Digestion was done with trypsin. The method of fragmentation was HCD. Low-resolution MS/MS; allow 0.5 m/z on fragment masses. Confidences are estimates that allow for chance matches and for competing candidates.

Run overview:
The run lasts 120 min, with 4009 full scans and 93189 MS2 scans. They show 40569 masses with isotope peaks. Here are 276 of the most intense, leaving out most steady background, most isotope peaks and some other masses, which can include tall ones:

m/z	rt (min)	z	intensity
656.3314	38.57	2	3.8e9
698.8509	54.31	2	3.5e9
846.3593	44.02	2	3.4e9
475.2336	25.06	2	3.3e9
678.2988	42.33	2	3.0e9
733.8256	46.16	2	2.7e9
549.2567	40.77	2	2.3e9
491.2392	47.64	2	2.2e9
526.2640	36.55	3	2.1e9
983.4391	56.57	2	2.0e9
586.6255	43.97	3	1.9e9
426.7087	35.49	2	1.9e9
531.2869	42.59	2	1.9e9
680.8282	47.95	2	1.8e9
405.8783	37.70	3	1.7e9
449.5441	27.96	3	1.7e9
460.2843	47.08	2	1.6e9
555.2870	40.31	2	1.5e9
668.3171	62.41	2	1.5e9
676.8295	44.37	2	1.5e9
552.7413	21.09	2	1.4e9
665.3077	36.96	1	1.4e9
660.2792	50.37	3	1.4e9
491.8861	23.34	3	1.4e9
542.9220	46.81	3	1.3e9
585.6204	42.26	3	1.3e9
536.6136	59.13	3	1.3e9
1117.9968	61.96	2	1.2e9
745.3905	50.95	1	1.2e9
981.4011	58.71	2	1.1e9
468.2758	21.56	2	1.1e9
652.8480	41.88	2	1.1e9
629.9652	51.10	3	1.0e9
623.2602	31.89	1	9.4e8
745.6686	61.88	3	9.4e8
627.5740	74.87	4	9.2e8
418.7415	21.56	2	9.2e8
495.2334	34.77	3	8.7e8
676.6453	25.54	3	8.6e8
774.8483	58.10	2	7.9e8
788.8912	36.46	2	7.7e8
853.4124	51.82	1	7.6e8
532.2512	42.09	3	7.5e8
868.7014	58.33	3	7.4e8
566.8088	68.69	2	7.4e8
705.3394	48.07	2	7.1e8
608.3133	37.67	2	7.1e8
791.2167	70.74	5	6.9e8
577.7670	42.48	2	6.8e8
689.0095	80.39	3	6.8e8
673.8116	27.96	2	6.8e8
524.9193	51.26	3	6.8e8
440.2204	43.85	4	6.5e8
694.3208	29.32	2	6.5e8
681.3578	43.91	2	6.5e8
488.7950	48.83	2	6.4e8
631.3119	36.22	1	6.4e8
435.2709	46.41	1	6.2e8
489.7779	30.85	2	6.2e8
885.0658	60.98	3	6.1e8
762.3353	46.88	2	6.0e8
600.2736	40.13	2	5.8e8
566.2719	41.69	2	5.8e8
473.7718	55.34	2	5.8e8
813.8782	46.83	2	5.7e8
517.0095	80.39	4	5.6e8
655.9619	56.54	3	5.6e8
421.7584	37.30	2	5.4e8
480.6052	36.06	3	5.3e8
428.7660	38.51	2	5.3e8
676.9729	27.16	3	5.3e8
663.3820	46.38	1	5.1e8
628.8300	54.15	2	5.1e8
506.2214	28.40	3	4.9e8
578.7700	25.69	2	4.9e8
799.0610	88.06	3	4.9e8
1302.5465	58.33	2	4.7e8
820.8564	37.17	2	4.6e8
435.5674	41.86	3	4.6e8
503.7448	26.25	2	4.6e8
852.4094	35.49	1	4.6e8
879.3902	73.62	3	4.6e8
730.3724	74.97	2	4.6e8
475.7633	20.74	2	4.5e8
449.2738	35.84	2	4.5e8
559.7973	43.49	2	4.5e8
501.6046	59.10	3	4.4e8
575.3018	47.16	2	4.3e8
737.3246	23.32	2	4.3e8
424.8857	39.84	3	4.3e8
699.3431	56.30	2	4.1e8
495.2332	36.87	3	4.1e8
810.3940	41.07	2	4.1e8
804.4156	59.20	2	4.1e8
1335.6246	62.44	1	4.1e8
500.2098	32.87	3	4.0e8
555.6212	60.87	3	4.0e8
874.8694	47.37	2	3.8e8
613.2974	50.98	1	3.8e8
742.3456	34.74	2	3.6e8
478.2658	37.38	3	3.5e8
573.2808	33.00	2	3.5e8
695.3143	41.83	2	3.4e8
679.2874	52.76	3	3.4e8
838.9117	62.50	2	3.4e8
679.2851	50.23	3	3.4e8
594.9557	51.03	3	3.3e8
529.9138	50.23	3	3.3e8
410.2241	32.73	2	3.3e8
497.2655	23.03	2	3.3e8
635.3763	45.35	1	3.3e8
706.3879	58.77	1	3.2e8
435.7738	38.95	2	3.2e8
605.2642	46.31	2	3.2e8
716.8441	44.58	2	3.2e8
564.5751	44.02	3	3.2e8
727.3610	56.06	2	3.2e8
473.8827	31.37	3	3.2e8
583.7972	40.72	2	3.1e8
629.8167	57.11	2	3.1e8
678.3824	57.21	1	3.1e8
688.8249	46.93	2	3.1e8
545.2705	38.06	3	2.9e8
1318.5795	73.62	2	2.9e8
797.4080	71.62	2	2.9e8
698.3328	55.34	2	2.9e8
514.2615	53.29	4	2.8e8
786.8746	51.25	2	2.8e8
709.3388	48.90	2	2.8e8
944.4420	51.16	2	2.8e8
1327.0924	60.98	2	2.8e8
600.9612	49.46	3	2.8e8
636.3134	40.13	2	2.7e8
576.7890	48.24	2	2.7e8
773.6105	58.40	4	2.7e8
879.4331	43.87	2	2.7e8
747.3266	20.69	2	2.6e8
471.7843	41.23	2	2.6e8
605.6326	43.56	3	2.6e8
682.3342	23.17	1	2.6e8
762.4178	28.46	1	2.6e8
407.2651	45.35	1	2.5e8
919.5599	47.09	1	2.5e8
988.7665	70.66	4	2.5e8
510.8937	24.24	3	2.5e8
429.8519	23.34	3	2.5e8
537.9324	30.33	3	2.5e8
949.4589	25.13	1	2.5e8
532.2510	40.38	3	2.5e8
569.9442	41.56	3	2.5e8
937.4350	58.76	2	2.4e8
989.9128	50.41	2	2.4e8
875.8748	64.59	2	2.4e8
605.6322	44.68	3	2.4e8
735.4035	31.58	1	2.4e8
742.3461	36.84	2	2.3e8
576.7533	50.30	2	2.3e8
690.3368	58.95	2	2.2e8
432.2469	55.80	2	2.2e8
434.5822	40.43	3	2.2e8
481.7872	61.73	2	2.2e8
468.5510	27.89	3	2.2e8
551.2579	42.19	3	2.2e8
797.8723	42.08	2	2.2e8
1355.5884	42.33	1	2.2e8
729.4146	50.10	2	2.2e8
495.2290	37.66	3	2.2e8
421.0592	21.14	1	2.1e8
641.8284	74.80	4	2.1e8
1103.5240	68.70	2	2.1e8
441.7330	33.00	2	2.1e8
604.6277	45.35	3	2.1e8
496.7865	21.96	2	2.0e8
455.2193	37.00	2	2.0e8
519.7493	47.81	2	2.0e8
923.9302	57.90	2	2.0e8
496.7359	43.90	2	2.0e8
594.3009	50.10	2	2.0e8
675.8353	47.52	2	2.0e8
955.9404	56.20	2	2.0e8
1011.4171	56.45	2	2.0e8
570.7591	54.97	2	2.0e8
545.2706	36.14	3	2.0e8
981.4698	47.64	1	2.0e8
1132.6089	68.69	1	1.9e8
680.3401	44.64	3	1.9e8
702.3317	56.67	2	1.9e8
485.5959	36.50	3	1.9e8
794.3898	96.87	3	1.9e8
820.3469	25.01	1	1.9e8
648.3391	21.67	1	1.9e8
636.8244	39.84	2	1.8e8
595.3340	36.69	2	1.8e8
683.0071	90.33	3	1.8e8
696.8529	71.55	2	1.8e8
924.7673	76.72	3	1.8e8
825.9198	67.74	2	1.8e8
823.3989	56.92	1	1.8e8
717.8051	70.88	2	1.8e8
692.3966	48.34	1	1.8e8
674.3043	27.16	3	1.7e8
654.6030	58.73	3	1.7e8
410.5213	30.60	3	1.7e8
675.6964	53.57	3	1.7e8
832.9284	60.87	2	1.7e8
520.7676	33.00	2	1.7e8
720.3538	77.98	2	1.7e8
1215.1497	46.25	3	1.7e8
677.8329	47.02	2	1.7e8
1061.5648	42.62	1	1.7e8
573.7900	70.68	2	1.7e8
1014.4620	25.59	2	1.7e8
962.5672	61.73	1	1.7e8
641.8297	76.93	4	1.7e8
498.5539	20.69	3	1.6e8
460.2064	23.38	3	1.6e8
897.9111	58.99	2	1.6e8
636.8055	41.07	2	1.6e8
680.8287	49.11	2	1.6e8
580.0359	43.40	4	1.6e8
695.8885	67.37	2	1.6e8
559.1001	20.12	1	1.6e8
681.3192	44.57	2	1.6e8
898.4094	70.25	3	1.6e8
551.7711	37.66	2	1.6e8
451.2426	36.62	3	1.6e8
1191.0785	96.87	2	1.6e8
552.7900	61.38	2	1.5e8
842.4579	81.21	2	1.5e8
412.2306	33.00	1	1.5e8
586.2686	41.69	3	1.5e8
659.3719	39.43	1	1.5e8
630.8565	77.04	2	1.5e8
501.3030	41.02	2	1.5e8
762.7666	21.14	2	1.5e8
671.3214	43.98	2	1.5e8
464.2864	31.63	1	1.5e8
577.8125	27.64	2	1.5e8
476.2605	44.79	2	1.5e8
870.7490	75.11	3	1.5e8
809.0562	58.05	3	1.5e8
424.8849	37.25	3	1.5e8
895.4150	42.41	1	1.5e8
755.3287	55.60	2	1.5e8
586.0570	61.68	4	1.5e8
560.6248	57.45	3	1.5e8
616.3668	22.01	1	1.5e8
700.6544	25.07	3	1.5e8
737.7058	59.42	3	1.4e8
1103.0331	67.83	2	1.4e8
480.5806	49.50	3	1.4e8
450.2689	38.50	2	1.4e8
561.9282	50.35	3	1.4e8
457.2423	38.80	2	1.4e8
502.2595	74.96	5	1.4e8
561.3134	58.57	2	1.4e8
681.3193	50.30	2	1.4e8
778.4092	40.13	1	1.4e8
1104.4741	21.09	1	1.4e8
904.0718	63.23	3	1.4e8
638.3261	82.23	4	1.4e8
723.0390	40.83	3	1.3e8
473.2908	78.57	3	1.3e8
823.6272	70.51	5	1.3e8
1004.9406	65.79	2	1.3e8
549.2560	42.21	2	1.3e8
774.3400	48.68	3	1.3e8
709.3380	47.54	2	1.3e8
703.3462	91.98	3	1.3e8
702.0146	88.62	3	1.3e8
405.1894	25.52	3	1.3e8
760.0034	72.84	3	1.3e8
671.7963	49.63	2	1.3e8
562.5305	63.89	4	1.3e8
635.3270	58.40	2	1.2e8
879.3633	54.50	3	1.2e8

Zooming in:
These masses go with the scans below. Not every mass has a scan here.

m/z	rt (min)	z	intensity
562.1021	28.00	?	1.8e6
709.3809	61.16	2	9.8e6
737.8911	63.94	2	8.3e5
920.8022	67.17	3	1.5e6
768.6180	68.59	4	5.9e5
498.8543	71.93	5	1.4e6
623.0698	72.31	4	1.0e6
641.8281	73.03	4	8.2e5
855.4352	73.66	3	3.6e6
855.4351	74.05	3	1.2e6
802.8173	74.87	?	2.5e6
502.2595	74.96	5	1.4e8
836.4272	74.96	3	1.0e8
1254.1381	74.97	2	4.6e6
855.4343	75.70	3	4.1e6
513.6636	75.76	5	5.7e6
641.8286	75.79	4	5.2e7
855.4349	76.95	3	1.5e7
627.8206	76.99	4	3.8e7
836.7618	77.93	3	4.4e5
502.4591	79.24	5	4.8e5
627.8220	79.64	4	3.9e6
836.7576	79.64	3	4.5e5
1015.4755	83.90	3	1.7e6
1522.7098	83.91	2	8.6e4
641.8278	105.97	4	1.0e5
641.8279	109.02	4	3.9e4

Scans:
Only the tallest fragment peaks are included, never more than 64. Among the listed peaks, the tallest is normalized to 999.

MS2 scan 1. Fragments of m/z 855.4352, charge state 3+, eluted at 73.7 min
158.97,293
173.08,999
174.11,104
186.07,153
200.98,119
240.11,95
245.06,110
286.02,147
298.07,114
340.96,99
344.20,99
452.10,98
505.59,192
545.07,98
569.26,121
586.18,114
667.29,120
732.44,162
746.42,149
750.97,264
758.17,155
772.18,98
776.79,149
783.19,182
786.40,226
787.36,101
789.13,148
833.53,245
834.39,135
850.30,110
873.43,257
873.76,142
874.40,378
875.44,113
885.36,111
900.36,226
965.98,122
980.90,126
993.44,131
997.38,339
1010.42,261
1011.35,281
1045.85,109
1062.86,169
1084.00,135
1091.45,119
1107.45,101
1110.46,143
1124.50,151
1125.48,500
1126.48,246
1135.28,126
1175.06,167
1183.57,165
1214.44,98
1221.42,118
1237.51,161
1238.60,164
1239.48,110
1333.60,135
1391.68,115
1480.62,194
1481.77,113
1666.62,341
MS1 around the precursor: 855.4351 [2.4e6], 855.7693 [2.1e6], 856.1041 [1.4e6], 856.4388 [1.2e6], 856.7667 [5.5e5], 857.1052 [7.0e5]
Candidates, best first:
- TVGGKEDVIWELLNHAQEH(cam)FGK, 60%
- TVGGKEDVIWELLNHAQE(cam)HFGK, 5%
Same sequence; the site is what is uncertain.
Identified fragments (top candidate): 545.07 y4, 873.43 y7, 1010.42 y8, 1124.50 y9, 1237.51 y10, 833.53 y13^2, 997.38 y16^2, 1125.48 y18^2, 750.97 y18^3, 200.98 b2, 344.20 b7^2, 786.40 b8, 1214.44 b11, 186.07 y2-H2O, 993.44 y8-NH3, 240.11 b3-H2O, 173.08 a2, 1107.45 b19^2 or y9-NH3, 158.97 W immonium, 787.36 b8 iso1

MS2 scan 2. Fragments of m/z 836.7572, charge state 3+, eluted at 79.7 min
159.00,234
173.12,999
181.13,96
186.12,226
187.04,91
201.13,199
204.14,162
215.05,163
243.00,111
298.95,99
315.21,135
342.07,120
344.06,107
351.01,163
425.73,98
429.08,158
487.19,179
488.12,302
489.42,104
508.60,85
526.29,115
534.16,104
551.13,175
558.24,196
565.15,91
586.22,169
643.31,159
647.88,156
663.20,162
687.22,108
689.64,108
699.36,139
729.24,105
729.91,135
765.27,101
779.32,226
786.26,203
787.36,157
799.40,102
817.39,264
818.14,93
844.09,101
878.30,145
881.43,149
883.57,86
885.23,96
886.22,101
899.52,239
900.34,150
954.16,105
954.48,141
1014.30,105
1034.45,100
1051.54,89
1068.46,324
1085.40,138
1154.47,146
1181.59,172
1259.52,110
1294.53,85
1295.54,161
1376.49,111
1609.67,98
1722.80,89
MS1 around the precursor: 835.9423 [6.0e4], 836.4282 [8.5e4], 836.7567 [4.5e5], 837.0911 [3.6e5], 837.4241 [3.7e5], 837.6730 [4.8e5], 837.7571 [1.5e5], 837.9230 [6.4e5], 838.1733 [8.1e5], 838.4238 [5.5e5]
Candidates, best first:
- TVGGKEDVIWELLNHAQ(deam)EHFGK, 90%
Identified fragments: 204.14 y2, 488.12 y4, 817.39 y7, 954.48 y8, 1068.46 y9, 1181.59 y10, 1294.53 y11, 647.88 y11^2, 1609.67 y13, 1722.80 y14, 689.64 y17^3, 1154.47 y20^2, 201.13 b2, 315.21 b4, 687.22 b7, 786.26 b8, 899.52 b9, 186.12 y2-H2O, 799.40 y7-H2O, 1051.54 y9-NH3, 881.43 b9-H2O, 173.12 a2, 159.00 W immonium, 900.34 b9 iso1

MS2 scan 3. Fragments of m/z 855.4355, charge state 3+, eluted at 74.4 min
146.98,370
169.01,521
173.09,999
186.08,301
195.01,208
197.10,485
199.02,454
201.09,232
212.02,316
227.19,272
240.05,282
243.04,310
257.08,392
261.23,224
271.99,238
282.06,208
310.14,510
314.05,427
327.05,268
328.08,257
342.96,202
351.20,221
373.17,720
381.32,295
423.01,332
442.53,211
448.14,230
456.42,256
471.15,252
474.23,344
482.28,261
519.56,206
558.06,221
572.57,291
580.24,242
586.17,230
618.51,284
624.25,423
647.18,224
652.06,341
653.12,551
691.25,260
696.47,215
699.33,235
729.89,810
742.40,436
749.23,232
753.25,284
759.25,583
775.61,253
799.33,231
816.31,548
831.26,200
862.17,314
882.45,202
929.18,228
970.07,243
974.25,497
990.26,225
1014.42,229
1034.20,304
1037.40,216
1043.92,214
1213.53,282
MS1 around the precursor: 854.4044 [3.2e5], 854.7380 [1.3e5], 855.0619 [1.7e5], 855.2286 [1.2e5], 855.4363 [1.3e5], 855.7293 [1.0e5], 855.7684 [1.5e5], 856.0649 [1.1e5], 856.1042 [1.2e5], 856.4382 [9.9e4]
Candidates, best first: unknown

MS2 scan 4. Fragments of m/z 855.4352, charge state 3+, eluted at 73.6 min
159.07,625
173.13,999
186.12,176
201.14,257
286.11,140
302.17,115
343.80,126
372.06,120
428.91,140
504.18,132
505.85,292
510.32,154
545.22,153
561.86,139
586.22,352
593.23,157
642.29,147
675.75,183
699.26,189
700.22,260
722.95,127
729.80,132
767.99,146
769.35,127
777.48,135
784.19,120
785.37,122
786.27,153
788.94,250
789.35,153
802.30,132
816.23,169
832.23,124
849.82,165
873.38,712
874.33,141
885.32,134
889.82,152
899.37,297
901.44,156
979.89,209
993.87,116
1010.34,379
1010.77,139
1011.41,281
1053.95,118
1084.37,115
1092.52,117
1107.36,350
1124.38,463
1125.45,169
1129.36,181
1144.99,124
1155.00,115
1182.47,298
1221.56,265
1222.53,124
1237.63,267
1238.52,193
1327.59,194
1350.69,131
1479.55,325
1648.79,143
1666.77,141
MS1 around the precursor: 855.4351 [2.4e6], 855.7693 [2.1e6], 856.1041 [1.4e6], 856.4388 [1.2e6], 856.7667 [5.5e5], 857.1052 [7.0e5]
Against scan 2, this peptide measures about 56.03 Da heavier. Shared peaks include scan 2's b2, b8 and b9. Moved by the same mass: scan 2's y7 to 873.38, y8 to 1010.34, y9 to 1124.38, y10 to 1237.63, y11 to 1350.69.
Candidates, best first:
- TVGGKEDVIWELLNHAQEH(cam)FGK, 70%
Identified fragments: 545.22 y4, 802.30 y6, 873.38 y7, 1010.34 y8, 505.85 y8^2, 1124.38 y9, 1237.63 y10, 1350.69 y11, 675.75 y11^2, 1479.55 y12, 889.82 y14^2, 1182.47 y20^2, 788.94 y20^3, 201.14 b2, 786.27 b8, 899.37 b9, 1327.59 b12, 1010.77 b18^2, 1107.36 b19^2, 186.12 y2-H2O, 784.19 y6-H2O, 1144.99 y19-H2O^2, 173.13 a2, 159.07 W immonium, 874.33 y7 iso1, 1238.52 y10 iso1

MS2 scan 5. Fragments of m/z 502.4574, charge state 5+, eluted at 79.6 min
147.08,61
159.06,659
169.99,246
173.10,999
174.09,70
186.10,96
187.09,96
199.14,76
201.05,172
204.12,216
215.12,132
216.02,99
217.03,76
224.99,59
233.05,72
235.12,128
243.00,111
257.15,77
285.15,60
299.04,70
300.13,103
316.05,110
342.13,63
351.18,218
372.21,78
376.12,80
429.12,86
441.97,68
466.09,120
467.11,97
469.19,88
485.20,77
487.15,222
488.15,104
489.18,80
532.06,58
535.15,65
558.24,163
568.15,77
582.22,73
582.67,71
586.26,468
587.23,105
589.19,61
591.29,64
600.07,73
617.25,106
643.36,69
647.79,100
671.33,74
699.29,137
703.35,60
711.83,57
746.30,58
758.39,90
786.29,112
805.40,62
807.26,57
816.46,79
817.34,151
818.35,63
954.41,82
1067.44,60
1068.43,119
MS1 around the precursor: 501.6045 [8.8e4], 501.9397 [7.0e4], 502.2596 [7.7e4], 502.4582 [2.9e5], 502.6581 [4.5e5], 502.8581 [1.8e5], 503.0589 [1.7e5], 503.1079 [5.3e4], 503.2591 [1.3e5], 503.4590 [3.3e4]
The same neutral mass as scan 2, at another charge and at about the same time. Recurring here: that scan's b2, b8, y2, y7, y8, y9 and y11^2.
Candidates, best first:
- TVGGKEDVIWELLNHAQ(deam)EHFGK, 85%
- TVGGKEDVIWELLN(deam)HAQEHFGK, 10%
Same sequence; the site is what is uncertain.
Identified fragments (top candidate): 147.08 y1, 204.12 y2, 351.18 y3, 617.25 y5, 746.30 y6, 817.34 y7, 954.41 y8, 1068.43 y9, 591.29 y10^2, 647.79 y11^2, 805.40 y13^2, 201.05 b2, 786.29 b8, 186.10 y2-H2O, 703.35 y12-H2O^2, 1067.44 b10-H2O, 173.10 a2, 758.39 a8, 159.06 W immonium, 818.35 y7 iso1

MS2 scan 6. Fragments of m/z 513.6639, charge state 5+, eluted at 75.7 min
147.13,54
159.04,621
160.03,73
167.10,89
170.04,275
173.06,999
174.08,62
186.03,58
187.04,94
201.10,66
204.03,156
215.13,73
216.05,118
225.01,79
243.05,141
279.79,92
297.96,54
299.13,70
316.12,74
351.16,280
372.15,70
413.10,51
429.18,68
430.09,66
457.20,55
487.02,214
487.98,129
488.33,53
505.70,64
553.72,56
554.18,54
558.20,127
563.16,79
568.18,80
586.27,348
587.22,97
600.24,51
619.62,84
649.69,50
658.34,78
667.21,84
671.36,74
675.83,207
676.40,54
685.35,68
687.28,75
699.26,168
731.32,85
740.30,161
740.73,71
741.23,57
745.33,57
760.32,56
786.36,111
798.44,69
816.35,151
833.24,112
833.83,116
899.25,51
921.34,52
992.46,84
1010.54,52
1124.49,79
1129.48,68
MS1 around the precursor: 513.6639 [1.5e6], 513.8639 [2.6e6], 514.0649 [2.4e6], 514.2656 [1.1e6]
Compared with scan 5, this peptide measures about 56.03 Da heavier. Shared peaks include that scan's b2, b8, y1, y2 and y3. Moved by the same mass, divided by the ion's charge: scan 5's y8 to 1010.54, y9 to 1124.49, y11^2 to 675.83, y13^2 to 833.83.
Candidates, best first:
- TVGGKEDVIWELLNH(cam)AQEHFGK, 85%
Identified fragments: 147.13 y1, 204.03 y2, 351.16 y3, 745.33 y6, 816.35 y7, 1010.54 y8, 505.70 y8^2, 1124.49 y9, 675.83 y11^2, 740.30 y12^2, 833.83 y13^2, 201.10 b2, 687.28 b7, 786.36 b8, 187.04 y2-NH3, 600.24 y5-NH3, 798.44 y7-H2O, 992.46 y8-H2O, 731.32 y12-H2O^2, 173.06 a2, 159.04 W immonium

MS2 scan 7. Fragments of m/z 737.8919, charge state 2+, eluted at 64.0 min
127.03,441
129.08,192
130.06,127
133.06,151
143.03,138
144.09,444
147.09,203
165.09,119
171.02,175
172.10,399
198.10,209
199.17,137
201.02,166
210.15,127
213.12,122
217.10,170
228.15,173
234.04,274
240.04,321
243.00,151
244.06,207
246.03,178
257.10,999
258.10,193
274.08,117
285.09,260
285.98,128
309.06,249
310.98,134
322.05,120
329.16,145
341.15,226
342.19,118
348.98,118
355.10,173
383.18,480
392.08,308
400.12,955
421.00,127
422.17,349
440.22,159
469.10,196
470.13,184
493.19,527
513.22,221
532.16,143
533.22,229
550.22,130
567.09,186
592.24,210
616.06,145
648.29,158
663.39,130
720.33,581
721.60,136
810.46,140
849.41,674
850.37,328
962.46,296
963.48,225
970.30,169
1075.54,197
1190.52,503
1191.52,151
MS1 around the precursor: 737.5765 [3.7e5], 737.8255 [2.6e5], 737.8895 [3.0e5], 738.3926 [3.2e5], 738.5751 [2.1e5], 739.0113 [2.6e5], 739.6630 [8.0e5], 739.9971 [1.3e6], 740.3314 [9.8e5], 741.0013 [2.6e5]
Candidates, best first:
- (cam)-NLDLLEGAVTSASK, 85%
Identified fragments: 147.09 y1, 234.04 y2, 392.08 y4, 493.19 y5, 592.24 y6, 663.39 y7, 720.33 y8, 849.41 y9, 962.46 y10, 1075.54 y11, 1190.52 y12, 172.10 b1, 285.09 b2, 400.12 b3, 513.22 b4, 129.08 y1-H2O, 217.10 y2-NH3, 383.18 b3-NH3, 144.09 a1, 257.10 a2, 850.37 y9 iso1, 963.48 y10 iso1, 1191.52 y12 iso1

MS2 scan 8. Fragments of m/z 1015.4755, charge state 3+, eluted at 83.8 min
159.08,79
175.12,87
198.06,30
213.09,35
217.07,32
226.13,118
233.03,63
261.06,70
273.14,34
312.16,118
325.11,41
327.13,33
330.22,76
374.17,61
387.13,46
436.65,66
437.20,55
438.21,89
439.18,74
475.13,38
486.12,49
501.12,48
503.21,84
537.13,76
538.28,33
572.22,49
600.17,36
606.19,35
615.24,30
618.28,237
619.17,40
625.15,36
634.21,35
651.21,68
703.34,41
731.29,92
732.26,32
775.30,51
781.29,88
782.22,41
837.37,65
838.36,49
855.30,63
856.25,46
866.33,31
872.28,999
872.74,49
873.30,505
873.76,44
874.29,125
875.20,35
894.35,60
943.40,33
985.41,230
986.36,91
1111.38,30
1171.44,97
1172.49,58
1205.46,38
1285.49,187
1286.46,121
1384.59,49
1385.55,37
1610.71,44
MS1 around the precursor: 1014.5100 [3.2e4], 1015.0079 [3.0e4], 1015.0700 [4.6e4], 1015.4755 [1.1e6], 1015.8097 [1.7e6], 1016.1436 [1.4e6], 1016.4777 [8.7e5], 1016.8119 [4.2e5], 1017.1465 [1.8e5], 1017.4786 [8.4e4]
Candidates, best first:
- ESIYPYLEDIPDPQVNWIPC(cam)NNPDR, 99%
Identified fragments: 175.12 y1, 387.13 y3, 501.12 y4, 615.24 y5, 775.30 y6, 872.28 y7, 436.65 y7^2, 985.41 y8, 1171.44 y9, 1285.49 y10, 1384.59 y11, 217.07 b2, 330.22 b3, 866.33 b7, 273.14 y2-NH3, 855.30 y7-NH3, 312.16 b3-H2O, 475.13 b4-H2O, 572.22 b5-H2O, 1205.46 b10-H2O, 159.08 W immonium, 986.36 y8 iso1, 1172.49 y9 iso1, 1286.46 y10 iso1, 1385.55 y11 iso1

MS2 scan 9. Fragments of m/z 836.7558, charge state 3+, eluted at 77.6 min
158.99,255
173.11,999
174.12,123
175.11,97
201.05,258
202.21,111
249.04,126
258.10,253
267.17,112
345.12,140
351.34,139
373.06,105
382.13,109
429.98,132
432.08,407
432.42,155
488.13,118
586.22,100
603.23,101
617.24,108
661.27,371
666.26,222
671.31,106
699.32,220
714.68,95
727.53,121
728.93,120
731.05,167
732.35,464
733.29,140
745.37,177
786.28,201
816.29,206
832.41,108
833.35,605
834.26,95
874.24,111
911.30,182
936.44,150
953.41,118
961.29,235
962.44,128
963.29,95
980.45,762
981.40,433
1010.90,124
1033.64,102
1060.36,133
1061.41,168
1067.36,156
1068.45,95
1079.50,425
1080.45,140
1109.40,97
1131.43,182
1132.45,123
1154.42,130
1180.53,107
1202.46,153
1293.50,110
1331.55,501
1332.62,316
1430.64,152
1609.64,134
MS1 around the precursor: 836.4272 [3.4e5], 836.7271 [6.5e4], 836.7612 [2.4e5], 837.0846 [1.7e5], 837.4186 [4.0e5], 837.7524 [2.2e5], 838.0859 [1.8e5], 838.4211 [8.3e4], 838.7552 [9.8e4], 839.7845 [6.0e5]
Candidates, best first:
- TVGGKEDVIWELLN(deam)HAQEHFGK, 30%
Identified fragments: 351.34 y3, 488.13 y4, 617.24 y5, 745.37 y6, 373.06 y6^2, 816.29 y7, 953.41 y8, 432.08 y11^3, 1609.64 y13, 911.30 y15^2, 1033.64 y17^2, 732.35 y18^3, 1154.42 y20^2, 201.05 b2, 258.10 b3, 786.28 b8, 1010.90 b18^2, 1079.50 b19^2, 936.44 y8-NH3, 173.11 a2, 158.99 W immonium

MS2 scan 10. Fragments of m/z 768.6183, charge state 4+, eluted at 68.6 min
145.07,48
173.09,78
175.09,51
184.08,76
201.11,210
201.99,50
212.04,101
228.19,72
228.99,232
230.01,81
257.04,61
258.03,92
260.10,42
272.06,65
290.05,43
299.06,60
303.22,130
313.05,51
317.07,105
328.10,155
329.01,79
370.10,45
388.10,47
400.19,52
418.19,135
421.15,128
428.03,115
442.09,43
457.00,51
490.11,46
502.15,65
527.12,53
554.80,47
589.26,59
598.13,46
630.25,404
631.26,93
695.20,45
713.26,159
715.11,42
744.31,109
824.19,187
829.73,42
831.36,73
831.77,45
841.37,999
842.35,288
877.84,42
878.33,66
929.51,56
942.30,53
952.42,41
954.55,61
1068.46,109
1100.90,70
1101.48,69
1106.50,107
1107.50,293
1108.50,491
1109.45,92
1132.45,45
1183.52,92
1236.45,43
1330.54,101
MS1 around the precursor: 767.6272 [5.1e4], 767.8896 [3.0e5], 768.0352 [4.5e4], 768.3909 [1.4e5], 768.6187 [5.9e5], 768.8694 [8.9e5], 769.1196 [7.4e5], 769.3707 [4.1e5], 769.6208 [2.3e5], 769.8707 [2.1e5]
Candidates, best first:
- C(pyrocam)LAEGSGDVAFVKHSTVFDNLPNPDDRK, 75%
Identified fragments: 303.22 y2, 418.19 y3, 630.25 y5, 744.31 y6, 841.37 y7, 421.15 y7^2, 954.55 y8, 1068.46 y9, 1183.52 y10, 1330.54 y11, 877.84 y15^2, 257.04 b2, 328.10 b3, 457.00 b4, 400.19 y3-H2O, 228.99 a2 or b4^2, 1107.50 b21-NH3^2 or b21-H2O^2, 631.26 y5 iso1, 842.35 y7 iso1

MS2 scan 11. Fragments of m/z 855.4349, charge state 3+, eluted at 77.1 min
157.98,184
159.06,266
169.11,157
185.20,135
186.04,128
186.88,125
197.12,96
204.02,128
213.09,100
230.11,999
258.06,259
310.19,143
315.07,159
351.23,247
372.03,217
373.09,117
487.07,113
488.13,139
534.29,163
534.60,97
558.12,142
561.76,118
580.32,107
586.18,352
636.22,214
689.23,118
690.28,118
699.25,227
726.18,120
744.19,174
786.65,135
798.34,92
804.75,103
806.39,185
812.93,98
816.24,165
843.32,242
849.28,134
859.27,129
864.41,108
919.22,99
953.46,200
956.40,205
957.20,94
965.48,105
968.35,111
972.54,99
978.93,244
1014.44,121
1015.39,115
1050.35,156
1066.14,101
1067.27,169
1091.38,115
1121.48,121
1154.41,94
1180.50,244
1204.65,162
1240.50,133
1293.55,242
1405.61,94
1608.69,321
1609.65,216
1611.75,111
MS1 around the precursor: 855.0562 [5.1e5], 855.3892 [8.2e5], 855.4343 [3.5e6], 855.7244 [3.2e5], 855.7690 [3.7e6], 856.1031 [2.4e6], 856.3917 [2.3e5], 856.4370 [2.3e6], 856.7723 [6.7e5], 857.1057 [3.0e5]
The same neutral mass as scan 6, in a different charge state. A modification may sit on another residue here, which would move the fragments between the two sites. Shared peaks include scan 6's y2, y3 and y7.
Candidates, best first:
- (cam)-TVGGKEDVIWELLNHAQEHFGK, 75%
Identified fragments: 204.02 y2, 351.23 y3, 488.13 y4, 816.24 y7, 953.46 y8, 1067.27 y9, 534.29 y9^2, 1180.50 y10, 1293.55 y11, 1608.69 y13, 804.75 y13^2, 968.35 y16^2, 689.23 y17^3, 1154.41 y20^2, 258.06 b2, 315.07 b3, 372.03 b4, 744.19 b7, 843.32 b8, 956.40 b9, 636.22 b11^2, 1611.75 b14, 806.39 b14^2, 798.34 y7-H2O, 1050.35 y9-NH3, 1405.61 y12-NH3, 965.48 b17-H2O^2, 230.11 a2, 1609.65 y13 iso1

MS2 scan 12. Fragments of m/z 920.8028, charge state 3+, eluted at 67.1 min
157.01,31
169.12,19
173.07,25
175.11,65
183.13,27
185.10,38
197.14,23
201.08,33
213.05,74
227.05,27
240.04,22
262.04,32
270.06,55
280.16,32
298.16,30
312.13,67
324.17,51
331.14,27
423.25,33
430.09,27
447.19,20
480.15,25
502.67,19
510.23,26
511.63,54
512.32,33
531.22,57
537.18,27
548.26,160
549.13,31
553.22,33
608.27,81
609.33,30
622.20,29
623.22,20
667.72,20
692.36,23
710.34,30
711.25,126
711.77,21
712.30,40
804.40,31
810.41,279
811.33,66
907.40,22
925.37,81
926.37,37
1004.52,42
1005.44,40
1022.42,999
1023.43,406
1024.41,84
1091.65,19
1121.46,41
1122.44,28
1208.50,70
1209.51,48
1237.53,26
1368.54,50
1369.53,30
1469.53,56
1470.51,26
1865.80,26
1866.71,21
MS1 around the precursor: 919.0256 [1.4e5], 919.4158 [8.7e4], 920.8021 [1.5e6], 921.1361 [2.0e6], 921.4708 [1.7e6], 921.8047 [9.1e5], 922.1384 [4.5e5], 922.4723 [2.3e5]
Candidates, best first:
- LSSPPEVGKPVTVTC(cam)SVPDVYPFER, 99%
Identified fragments: 175.11 y1, 548.26 y4, 711.25 y5, 810.41 y6, 925.37 y7, 1022.42 y8, 511.63 y8^2, 1121.46 y9, 1208.50 y10, 1368.54 y11, 1469.53 y12, 1865.80 y16, 1237.53 y22^2, 201.08 b2, 710.34 b7, 1091.65 b11, 157.01 y1-H2O, 531.22 y4-NH3, 907.40 y7-H2O, 183.13 b2-H2O, 270.06 b3-H2O, 692.36 b7-H2O, 173.07 a2, 549.13 y4 iso1, 926.37 y7 iso1, 1023.43 y8 iso1, 1122.44 y9 iso1, 1209.51 y10 iso1, 1369.53 y11 iso1, 1470.51 y12 iso1, 1866.71 y16 iso1

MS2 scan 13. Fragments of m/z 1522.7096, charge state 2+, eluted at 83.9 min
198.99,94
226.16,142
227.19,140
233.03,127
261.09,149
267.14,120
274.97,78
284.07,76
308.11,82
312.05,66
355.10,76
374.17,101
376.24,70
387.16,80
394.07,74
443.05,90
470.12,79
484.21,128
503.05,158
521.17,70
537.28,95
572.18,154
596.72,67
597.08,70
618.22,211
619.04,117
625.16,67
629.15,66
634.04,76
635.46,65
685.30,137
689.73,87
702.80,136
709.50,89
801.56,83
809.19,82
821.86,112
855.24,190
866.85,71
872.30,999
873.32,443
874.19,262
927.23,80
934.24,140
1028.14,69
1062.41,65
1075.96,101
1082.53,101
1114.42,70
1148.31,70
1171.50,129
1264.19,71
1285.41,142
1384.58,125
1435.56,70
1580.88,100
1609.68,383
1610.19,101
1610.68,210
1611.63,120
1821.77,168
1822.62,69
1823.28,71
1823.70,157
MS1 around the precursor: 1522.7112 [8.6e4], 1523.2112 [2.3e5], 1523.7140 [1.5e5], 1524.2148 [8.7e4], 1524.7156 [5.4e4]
Same neutral mass as scan 8, in a different charge state and at about the same time. Recurring here: scan 8's y3, y7, y9, y10 and y11.
Candidates, best first:
- ESIYPYLEDIPDPQVNWIPC(cam)NNPDR, 90%
Identified fragments: 387.16 y3, 872.30 y7, 1171.50 y9, 1285.41 y10, 1384.58 y11, 1609.68 y13, 1821.77 y15, 1435.56 b12, 484.21 y4-NH3, 597.08 y5-H2O, 855.24 y7-NH3, 198.99 b2-H2O, 312.05 b3-H2O, 572.18 b5-H2O, 1082.53 a9, 873.32 y7 iso1, 1822.62 y15 iso1

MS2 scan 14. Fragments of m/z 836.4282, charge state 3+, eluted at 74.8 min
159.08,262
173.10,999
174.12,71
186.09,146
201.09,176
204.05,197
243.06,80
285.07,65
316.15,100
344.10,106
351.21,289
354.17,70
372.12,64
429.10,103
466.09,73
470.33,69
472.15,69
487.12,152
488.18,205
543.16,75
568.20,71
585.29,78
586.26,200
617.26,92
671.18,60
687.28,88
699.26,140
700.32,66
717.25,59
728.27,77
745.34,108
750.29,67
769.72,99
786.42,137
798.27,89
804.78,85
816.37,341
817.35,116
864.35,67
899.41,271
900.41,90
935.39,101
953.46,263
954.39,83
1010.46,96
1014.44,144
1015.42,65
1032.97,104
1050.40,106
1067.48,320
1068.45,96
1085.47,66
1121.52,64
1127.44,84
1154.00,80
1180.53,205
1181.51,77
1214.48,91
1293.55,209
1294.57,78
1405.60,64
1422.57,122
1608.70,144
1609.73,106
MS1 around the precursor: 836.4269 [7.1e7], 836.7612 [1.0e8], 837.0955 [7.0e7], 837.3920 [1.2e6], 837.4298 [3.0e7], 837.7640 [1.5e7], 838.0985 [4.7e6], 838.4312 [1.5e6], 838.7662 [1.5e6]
Against scan 6, this peptide measures about 57.02 Da lighter. Recurring here: that scan's b2, b7, b8, y2, y3, y6 and y7. Moved by the same mass: scan 6's y8 to 953.46, y9 to 1067.48.
Candidates, best first:
- TVGGKEDVIWELLNHAQEHFGK, 99%
Identified fragments: 204.05 y2, 351.21 y3, 488.18 y4, 617.26 y5, 745.34 y6, 816.37 y7, 953.46 y8, 1067.48 y9, 1180.53 y10, 1293.55 y11, 1422.57 y12, 1608.70 y13, 804.78 y13^2, 1032.97 y17^2, 1154.00 y20^2, 201.09 b2, 687.28 b7, 344.10 b7^2, 786.42 b8, 899.41 b9, 1085.47 b10, 543.16 b10^2, 1214.48 b11, 1010.46 b18^2, 186.09 y2-H2O, 470.33 y4-H2O, 728.27 y6-NH3, 798.27 y7-H2O, 935.39 y8-H2O, 1050.40 y9-NH3, 1405.60 y12-NH3, 173.10 a2, 159.08 W immonium, 817.35 y7 iso1, 900.41 b9 iso1, 954.39 y8 iso1, 1181.51 y10 iso1, 1294.57 y11 iso1, 1609.73 y13 iso1

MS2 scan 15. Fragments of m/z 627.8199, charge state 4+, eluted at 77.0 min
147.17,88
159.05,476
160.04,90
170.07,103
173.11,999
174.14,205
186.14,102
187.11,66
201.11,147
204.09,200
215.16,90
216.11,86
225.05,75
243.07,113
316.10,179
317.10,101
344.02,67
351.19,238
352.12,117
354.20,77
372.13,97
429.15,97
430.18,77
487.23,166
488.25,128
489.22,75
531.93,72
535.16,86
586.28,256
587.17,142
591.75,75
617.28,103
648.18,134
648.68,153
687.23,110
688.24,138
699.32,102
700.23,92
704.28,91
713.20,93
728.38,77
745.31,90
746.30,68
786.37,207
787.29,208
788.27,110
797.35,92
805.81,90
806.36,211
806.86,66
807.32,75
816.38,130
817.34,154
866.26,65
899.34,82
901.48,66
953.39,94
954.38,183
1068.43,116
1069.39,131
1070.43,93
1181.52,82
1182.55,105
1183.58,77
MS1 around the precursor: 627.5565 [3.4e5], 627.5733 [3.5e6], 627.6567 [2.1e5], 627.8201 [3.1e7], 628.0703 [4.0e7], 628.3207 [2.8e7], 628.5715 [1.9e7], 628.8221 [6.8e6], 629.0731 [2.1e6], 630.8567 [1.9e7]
Same neutral mass as scan 5, at another charge, but 3 min earlier. A modification may sit on another residue here, which would move the fragments between the two sites. Shared peaks include that scan's b2, b8, y1, y2, y3, y5, y9 and y10^2.
Candidates, best first:
- TVGGKEDVIWELLN(deam)HAQEHFGK, 60%
- TVGGKEDVIWELLNHAQ(deam)EHFGK, 40%
Same sequence; the site is what is uncertain.
Identified fragments (top candidate): 147.17 y1, 204.09 y2, 351.19 y3, 488.25 y4, 617.28 y5, 745.31 y6, 816.38 y7, 953.39 y8, 1068.43 y9, 1181.52 y10, 591.75 y10^2, 201.11 b2, 687.23 b7, 344.02 b7^2, 786.37 b8, 899.34 b9, 186.14 y2-H2O, 728.38 y6-NH3, 173.11 a2, 159.05 W immonium

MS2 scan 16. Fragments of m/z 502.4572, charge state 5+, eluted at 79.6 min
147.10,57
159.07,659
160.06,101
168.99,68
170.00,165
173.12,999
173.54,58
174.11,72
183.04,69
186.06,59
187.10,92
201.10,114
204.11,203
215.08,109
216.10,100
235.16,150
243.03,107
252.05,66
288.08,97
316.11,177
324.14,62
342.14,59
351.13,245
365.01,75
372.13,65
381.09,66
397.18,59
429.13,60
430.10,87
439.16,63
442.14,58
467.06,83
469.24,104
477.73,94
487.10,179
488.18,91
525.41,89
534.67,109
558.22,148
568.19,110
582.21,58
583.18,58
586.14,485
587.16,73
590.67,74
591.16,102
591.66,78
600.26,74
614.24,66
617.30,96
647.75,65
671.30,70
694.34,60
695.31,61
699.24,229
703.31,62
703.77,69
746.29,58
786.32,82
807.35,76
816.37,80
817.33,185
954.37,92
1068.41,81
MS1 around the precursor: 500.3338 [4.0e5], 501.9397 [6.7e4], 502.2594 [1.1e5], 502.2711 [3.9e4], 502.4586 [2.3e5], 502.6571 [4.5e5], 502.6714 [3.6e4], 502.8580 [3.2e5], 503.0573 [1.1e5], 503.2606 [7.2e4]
Same neutral mass as scan 2, in a different charge state and at about the same time. The peaks in common include scan 2's b2, b8, y2, y7, y8, y9 and y11^2.
Candidates, best first:
- TVGGKEDVIWELLNHAQ(deam)EHFGK, 90%
Identified fragments: 147.10 y1, 204.11 y2, 351.13 y3, 617.30 y5, 746.29 y6, 817.33 y7, 954.37 y8, 477.73 y8^2, 1068.41 y9, 647.75 y11^2, 201.10 b2, 786.32 b8, 186.06 y2-H2O, 187.10 y2-NH3, 600.26 y5-NH3, 703.31 y12-H2O^2, 183.04 b2-H2O, 173.12 a2, 159.07 W immonium

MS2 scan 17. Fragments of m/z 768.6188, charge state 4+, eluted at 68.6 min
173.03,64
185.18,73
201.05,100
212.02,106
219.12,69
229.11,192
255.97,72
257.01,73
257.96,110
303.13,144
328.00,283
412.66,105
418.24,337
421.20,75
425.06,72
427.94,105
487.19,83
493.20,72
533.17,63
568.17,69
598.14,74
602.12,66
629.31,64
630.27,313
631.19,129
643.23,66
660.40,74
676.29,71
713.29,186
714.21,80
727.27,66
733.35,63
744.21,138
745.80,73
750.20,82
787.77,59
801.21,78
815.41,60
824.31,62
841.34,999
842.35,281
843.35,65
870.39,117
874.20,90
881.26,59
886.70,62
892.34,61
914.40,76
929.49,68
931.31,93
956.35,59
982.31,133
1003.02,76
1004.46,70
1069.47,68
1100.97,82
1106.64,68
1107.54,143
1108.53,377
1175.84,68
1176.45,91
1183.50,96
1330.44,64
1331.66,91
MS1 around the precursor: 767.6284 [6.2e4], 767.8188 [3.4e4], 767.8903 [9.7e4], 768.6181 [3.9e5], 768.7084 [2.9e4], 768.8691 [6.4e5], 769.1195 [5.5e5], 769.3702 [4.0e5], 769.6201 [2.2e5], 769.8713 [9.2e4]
Candidates, best first:
- C(pyrocam)LAEGSGDVAFVKHSTVFDNLPNPDDRK, 40%
Identified fragments: 303.13 y2, 418.24 y3, 533.17 y4, 630.27 y5, 744.21 y6, 841.34 y7, 421.20 y7^2, 1183.50 y10, 1330.44 y11, 1100.97 y19^2, 257.01 b2, 328.00 b3, 727.27 y6-NH3, 229.11 a2 or b4^2, 631.19 y5 iso1, 842.35 y7 iso1

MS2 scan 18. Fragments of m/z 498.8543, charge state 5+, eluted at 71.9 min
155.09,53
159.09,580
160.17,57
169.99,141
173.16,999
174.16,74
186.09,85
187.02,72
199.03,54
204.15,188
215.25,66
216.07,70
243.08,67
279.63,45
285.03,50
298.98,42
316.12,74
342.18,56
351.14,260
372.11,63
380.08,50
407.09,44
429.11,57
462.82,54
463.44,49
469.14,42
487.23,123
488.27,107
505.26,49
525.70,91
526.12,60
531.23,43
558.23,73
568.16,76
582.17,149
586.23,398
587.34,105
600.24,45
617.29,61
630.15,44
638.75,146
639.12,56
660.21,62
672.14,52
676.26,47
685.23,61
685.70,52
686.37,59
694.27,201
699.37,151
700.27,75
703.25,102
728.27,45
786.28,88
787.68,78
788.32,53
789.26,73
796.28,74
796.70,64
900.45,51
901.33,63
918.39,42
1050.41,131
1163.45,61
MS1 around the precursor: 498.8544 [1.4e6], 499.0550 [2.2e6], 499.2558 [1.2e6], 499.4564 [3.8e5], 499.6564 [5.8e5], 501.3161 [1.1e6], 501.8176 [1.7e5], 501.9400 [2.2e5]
Compared with scan 14, the neutral mass is about 17.03 Da lighter. The peaks in common include that scan's b8, y2, y3 and y5. Shifted by that mass, divided by the ion's charge: that scan's y6 to 728.27, y9 to 1050.41, y13^2 to 796.28.
Candidates, best first:
- TVGGKEDVIWELLNHAQ(-nh3)EHFGK, 55%
- TVGGKEDVIWELLN(-nh3)HAQEHFGK, 35%
Same sequence; the site is what is uncertain.
Identified fragments (top candidate): 204.15 y2, 351.14 y3, 617.29 y5, 728.27 y6, 1050.41 y9, 582.17 y10^2, 638.75 y11^2, 703.25 y12^2, 796.28 y13^2, 786.28 b8, 186.09 y2-H2O, 600.24 y5-NH3, 918.39 y8-H2O, 694.27 y12-H2O^2, 173.16 a2, 159.09 W immonium

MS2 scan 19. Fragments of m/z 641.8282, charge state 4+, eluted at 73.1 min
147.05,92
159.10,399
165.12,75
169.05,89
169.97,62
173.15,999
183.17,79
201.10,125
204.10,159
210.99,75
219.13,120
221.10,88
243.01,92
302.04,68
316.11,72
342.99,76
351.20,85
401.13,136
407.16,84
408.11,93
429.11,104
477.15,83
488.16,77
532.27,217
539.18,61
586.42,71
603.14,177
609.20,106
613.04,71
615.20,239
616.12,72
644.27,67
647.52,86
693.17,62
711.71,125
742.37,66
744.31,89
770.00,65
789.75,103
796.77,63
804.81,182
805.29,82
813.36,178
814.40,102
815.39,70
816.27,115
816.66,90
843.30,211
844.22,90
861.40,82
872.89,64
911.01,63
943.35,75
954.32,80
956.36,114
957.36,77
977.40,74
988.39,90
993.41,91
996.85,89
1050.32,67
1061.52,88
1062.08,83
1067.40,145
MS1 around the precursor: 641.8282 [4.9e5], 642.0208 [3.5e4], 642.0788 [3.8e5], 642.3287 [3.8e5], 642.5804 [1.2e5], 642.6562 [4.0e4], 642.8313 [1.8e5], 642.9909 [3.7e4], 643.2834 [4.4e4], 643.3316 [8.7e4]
The same neutral mass as scan 6, in a different charge state, but 3 min earlier. A modification may sit on another residue here, which would move the fragments between the two sites. The peaks in common include scan 6's b2, y1, y2, y3 and y7.
Candidates, best first:
- TVGGKED(cam)VIWELLNHAQEHFGK, 50%
- TVGGKE(cam)DVIWELLNHAQEHFGK, 25%
- TVGGK(cam)EDVIWELLNHAQEHFGK, 5%
- (cam)-TVGGKEDVIWELLNHAQEHFGK, 5%
Same sequence; the site is what is uncertain.
Identified fragments (top candidate): 147.05 y1, 204.10 y2, 351.20 y3, 488.16 y4, 816.27 y7, 477.15 y8^2, 1067.40 y9, 647.52 y11^2, 711.71 y12^2, 804.81 y13^2, 861.40 y14^2, 996.85 y16^2, 1061.52 y17^2, 201.10 b2, 744.31 b7, 843.30 b8, 956.36 b9, 1050.32 y9-NH3, 173.15 a2, 159.10 W immonium, 844.22 b8 iso1, 957.36 b9 iso1

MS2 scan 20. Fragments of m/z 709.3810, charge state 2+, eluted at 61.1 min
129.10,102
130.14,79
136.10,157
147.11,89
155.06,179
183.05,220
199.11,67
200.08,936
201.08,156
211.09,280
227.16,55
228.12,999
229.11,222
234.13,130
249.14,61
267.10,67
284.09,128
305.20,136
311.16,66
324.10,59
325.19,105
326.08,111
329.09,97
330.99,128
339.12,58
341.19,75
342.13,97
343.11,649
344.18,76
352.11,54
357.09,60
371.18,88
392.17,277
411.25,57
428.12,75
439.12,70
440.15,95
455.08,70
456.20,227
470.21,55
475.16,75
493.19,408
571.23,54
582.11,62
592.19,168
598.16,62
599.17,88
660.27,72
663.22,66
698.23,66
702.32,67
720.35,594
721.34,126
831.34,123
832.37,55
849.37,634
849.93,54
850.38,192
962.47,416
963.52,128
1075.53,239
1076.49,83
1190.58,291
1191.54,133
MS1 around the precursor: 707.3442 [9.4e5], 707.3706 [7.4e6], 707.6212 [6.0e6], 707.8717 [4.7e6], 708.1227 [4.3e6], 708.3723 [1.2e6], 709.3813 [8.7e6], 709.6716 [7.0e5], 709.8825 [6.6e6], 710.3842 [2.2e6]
Against scan 7, this peptide measures about 57.02 Da lighter. Recurring here: scan 7's y5, y6, y7, y8, y9, y10, y11 and y12. Shifted by that mass: that scan's b2 to 228.12, b3 to 343.11, b4 to 456.20.
Candidates, best first:
- NLDLLEGAVTSASK, 99%
Identified fragments: 147.11 y1, 234.13 y2, 305.20 y3, 392.17 y4, 493.19 y5, 592.19 y6, 663.22 y7, 720.35 y8, 849.37 y9, 962.47 y10, 1075.53 y11, 1190.58 y12, 228.12 b2, 343.11 b3, 456.20 b4, 698.23 b6, 129.10 y1-H2O, 475.16 y5-H2O, 702.32 y8-H2O, 831.34 y9-H2O, 211.09 b2-NH3, 325.19 b3-H2O, 326.08 b3-NH3, 439.12 b4-NH3, 200.08 a2, 428.12 a4, 721.34 y8 iso1, 963.52 y10 iso1, 1076.49 y11 iso1, 1191.54 y12 iso1

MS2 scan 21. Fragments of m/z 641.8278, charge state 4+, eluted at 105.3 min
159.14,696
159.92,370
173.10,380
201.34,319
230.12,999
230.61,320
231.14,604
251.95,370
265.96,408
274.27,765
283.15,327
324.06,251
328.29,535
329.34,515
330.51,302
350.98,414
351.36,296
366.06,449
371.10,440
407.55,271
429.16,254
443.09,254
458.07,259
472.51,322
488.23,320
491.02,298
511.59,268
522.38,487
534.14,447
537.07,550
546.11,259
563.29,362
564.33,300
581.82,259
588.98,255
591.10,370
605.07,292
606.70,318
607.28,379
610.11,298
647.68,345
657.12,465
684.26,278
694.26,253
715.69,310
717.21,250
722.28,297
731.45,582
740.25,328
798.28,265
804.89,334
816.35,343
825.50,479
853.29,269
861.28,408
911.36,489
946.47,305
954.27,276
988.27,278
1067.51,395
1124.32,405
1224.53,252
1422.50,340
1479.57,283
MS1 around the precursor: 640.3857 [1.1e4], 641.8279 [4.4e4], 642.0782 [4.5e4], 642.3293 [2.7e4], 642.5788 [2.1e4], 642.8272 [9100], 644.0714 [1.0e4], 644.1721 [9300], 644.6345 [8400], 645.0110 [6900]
Against scan 14, this peptide measures about 57.02 Da heavier. The peaks in common include scan 14's y3, y4, y7, y9 and y13^2.
Candidates, best first:
- (cam)-TVGGKEDVIWELLNHAQEHFGK, 55%
- TVGGKE(cam)DVIWELLNHAQEHFGK, 5%
- TVGGKED(cam)VIWELLNHAQEHFGK, 5%
Same sequence; the site is what is uncertain.
Identified fragments (top candidate): 350.98 y3, 488.23 y4, 816.35 y7, 1067.51 y9, 647.68 y11^2, 804.89 y13^2, 537.07 y13^3, 861.28 y14^2, 911.36 y15^2, 230.12 a2, 684.26 b12-H2O^2 or b12-NH3^2, 798.28 y7-H2O or b14-NH3^2, 159.14 W immonium

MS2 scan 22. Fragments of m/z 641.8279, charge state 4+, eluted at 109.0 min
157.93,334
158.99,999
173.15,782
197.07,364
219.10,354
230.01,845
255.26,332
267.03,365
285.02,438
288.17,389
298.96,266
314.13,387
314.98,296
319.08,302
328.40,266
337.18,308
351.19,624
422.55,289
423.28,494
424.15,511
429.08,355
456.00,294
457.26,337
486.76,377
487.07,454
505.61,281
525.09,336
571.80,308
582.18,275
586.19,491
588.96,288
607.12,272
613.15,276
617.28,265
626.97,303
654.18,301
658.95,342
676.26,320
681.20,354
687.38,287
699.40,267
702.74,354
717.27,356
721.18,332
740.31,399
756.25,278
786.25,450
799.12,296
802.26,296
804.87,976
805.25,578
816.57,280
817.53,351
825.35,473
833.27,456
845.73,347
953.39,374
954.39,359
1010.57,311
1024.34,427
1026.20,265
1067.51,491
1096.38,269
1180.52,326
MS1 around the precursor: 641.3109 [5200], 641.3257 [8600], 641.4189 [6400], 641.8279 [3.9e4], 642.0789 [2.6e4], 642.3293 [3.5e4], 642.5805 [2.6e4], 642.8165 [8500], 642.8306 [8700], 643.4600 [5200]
Candidates, best first: no confident match

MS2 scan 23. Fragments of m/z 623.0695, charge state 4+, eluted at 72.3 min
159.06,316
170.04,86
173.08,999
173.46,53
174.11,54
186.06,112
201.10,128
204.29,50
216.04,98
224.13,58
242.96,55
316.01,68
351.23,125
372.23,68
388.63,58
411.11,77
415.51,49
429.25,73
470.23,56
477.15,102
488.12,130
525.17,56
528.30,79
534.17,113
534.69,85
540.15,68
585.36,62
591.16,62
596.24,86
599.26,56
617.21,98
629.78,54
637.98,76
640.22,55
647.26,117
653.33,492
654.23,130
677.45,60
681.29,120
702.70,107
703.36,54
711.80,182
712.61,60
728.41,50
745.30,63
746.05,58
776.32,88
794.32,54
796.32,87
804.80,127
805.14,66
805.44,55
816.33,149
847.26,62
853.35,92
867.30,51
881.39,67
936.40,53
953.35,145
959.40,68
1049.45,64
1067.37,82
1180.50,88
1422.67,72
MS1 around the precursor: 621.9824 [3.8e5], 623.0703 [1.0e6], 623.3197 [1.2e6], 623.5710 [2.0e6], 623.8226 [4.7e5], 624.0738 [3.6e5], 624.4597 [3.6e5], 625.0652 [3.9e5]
Against scan 14, the neutral mass is about 18.01 Da lighter. Shared peaks include that scan's y4, y5, y6, y7, y8, y9, y10 and y13^2. Shifted by that mass: scan 14's b9 to 881.39.
Candidates, best first:
- TVGGKED(-h2o)VIWELLNHAQEHFGK, 75%
- TVGGKE(-h2o)DVIWELLNHAQEHFGK, 5%
Same sequence; the site is what is uncertain.
Identified fragments (top candidate): 351.23 y3, 488.12 y4, 617.21 y5, 745.30 y6, 816.33 y7, 953.35 y8, 477.15 y8^2, 1067.37 y9, 1180.50 y10, 647.26 y11^2, 804.80 y13^2, 959.40 y16^2, 201.10 b2, 881.39 b9, 186.06 y2-H2O, 470.23 y4-H2O, 936.40 y8-NH3, 173.08 a2, 853.35 a9, 534.17 b10^2 or y9^2, 702.70 y12-H2O^2 or b13-H2O^2, 711.80 y12^2 or b13^2, 159.06 W immonium

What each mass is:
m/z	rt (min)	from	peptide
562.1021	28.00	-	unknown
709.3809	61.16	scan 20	NLDLLEGAVTSASK
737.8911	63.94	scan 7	(cam)-NLDLLEGAVTSASK
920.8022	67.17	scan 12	LSSPPEVGKPVTVTC(cam)SVPDVYPFER
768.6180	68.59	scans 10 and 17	C(pyrocam)LAEGSGDVAFVKHSTVFDNLPNPDDRK (uncertain)
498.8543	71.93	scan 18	TVGGKEDVIWELLNHAQ(-nh3)EHFGK (site uncertain)
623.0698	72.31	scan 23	TVGGKED(-h2o)VIWELLNHAQEHFGK (uncertain)
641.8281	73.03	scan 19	TVGGKED(cam)VIWELLNHAQEHFGK (site uncertain)
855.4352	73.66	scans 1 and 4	TVGGKEDVIWELLNHAQEH(cam)FGK (uncertain)
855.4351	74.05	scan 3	unknown
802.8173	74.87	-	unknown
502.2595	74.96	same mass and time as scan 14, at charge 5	TVGGKEDVIWELLNHAQEHFGK
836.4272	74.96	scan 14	TVGGKEDVIWELLNHAQEHFGK
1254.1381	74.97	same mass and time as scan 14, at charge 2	TVGGKEDVIWELLNHAQEHFGK
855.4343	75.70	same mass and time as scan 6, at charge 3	TVGGKEDVIWELLNH(cam)AQEHFGK
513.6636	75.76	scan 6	TVGGKEDVIWELLNH(cam)AQEHFGK
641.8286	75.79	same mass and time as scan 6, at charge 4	TVGGKEDVIWELLNH(cam)AQEHFGK
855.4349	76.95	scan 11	(cam)-TVGGKEDVIWELLNHAQEHFGK (uncertain)
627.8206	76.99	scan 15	TVGGKEDVIWELLN(deam)HAQEHFGK (site uncertain)
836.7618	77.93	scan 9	TVGGKEDVIWELLN(deam)HAQEHFGK (only a guess)
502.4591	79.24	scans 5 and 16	TVGGKEDVIWELLNHAQ(deam)EHFGK
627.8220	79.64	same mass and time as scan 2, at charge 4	TVGGKEDVIWELLNHAQ(deam)EHFGK
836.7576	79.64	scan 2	TVGGKEDVIWELLNHAQ(deam)EHFGK
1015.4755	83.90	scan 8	ESIYPYLEDIPDPQVNWIPC(cam)NNPDR
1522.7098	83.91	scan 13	ESIYPYLEDIPDPQVNWIPC(cam)NNPDR
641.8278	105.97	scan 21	(cam)-TVGGKEDVIWELLNHAQEHFGK (uncertain)
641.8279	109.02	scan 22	unknown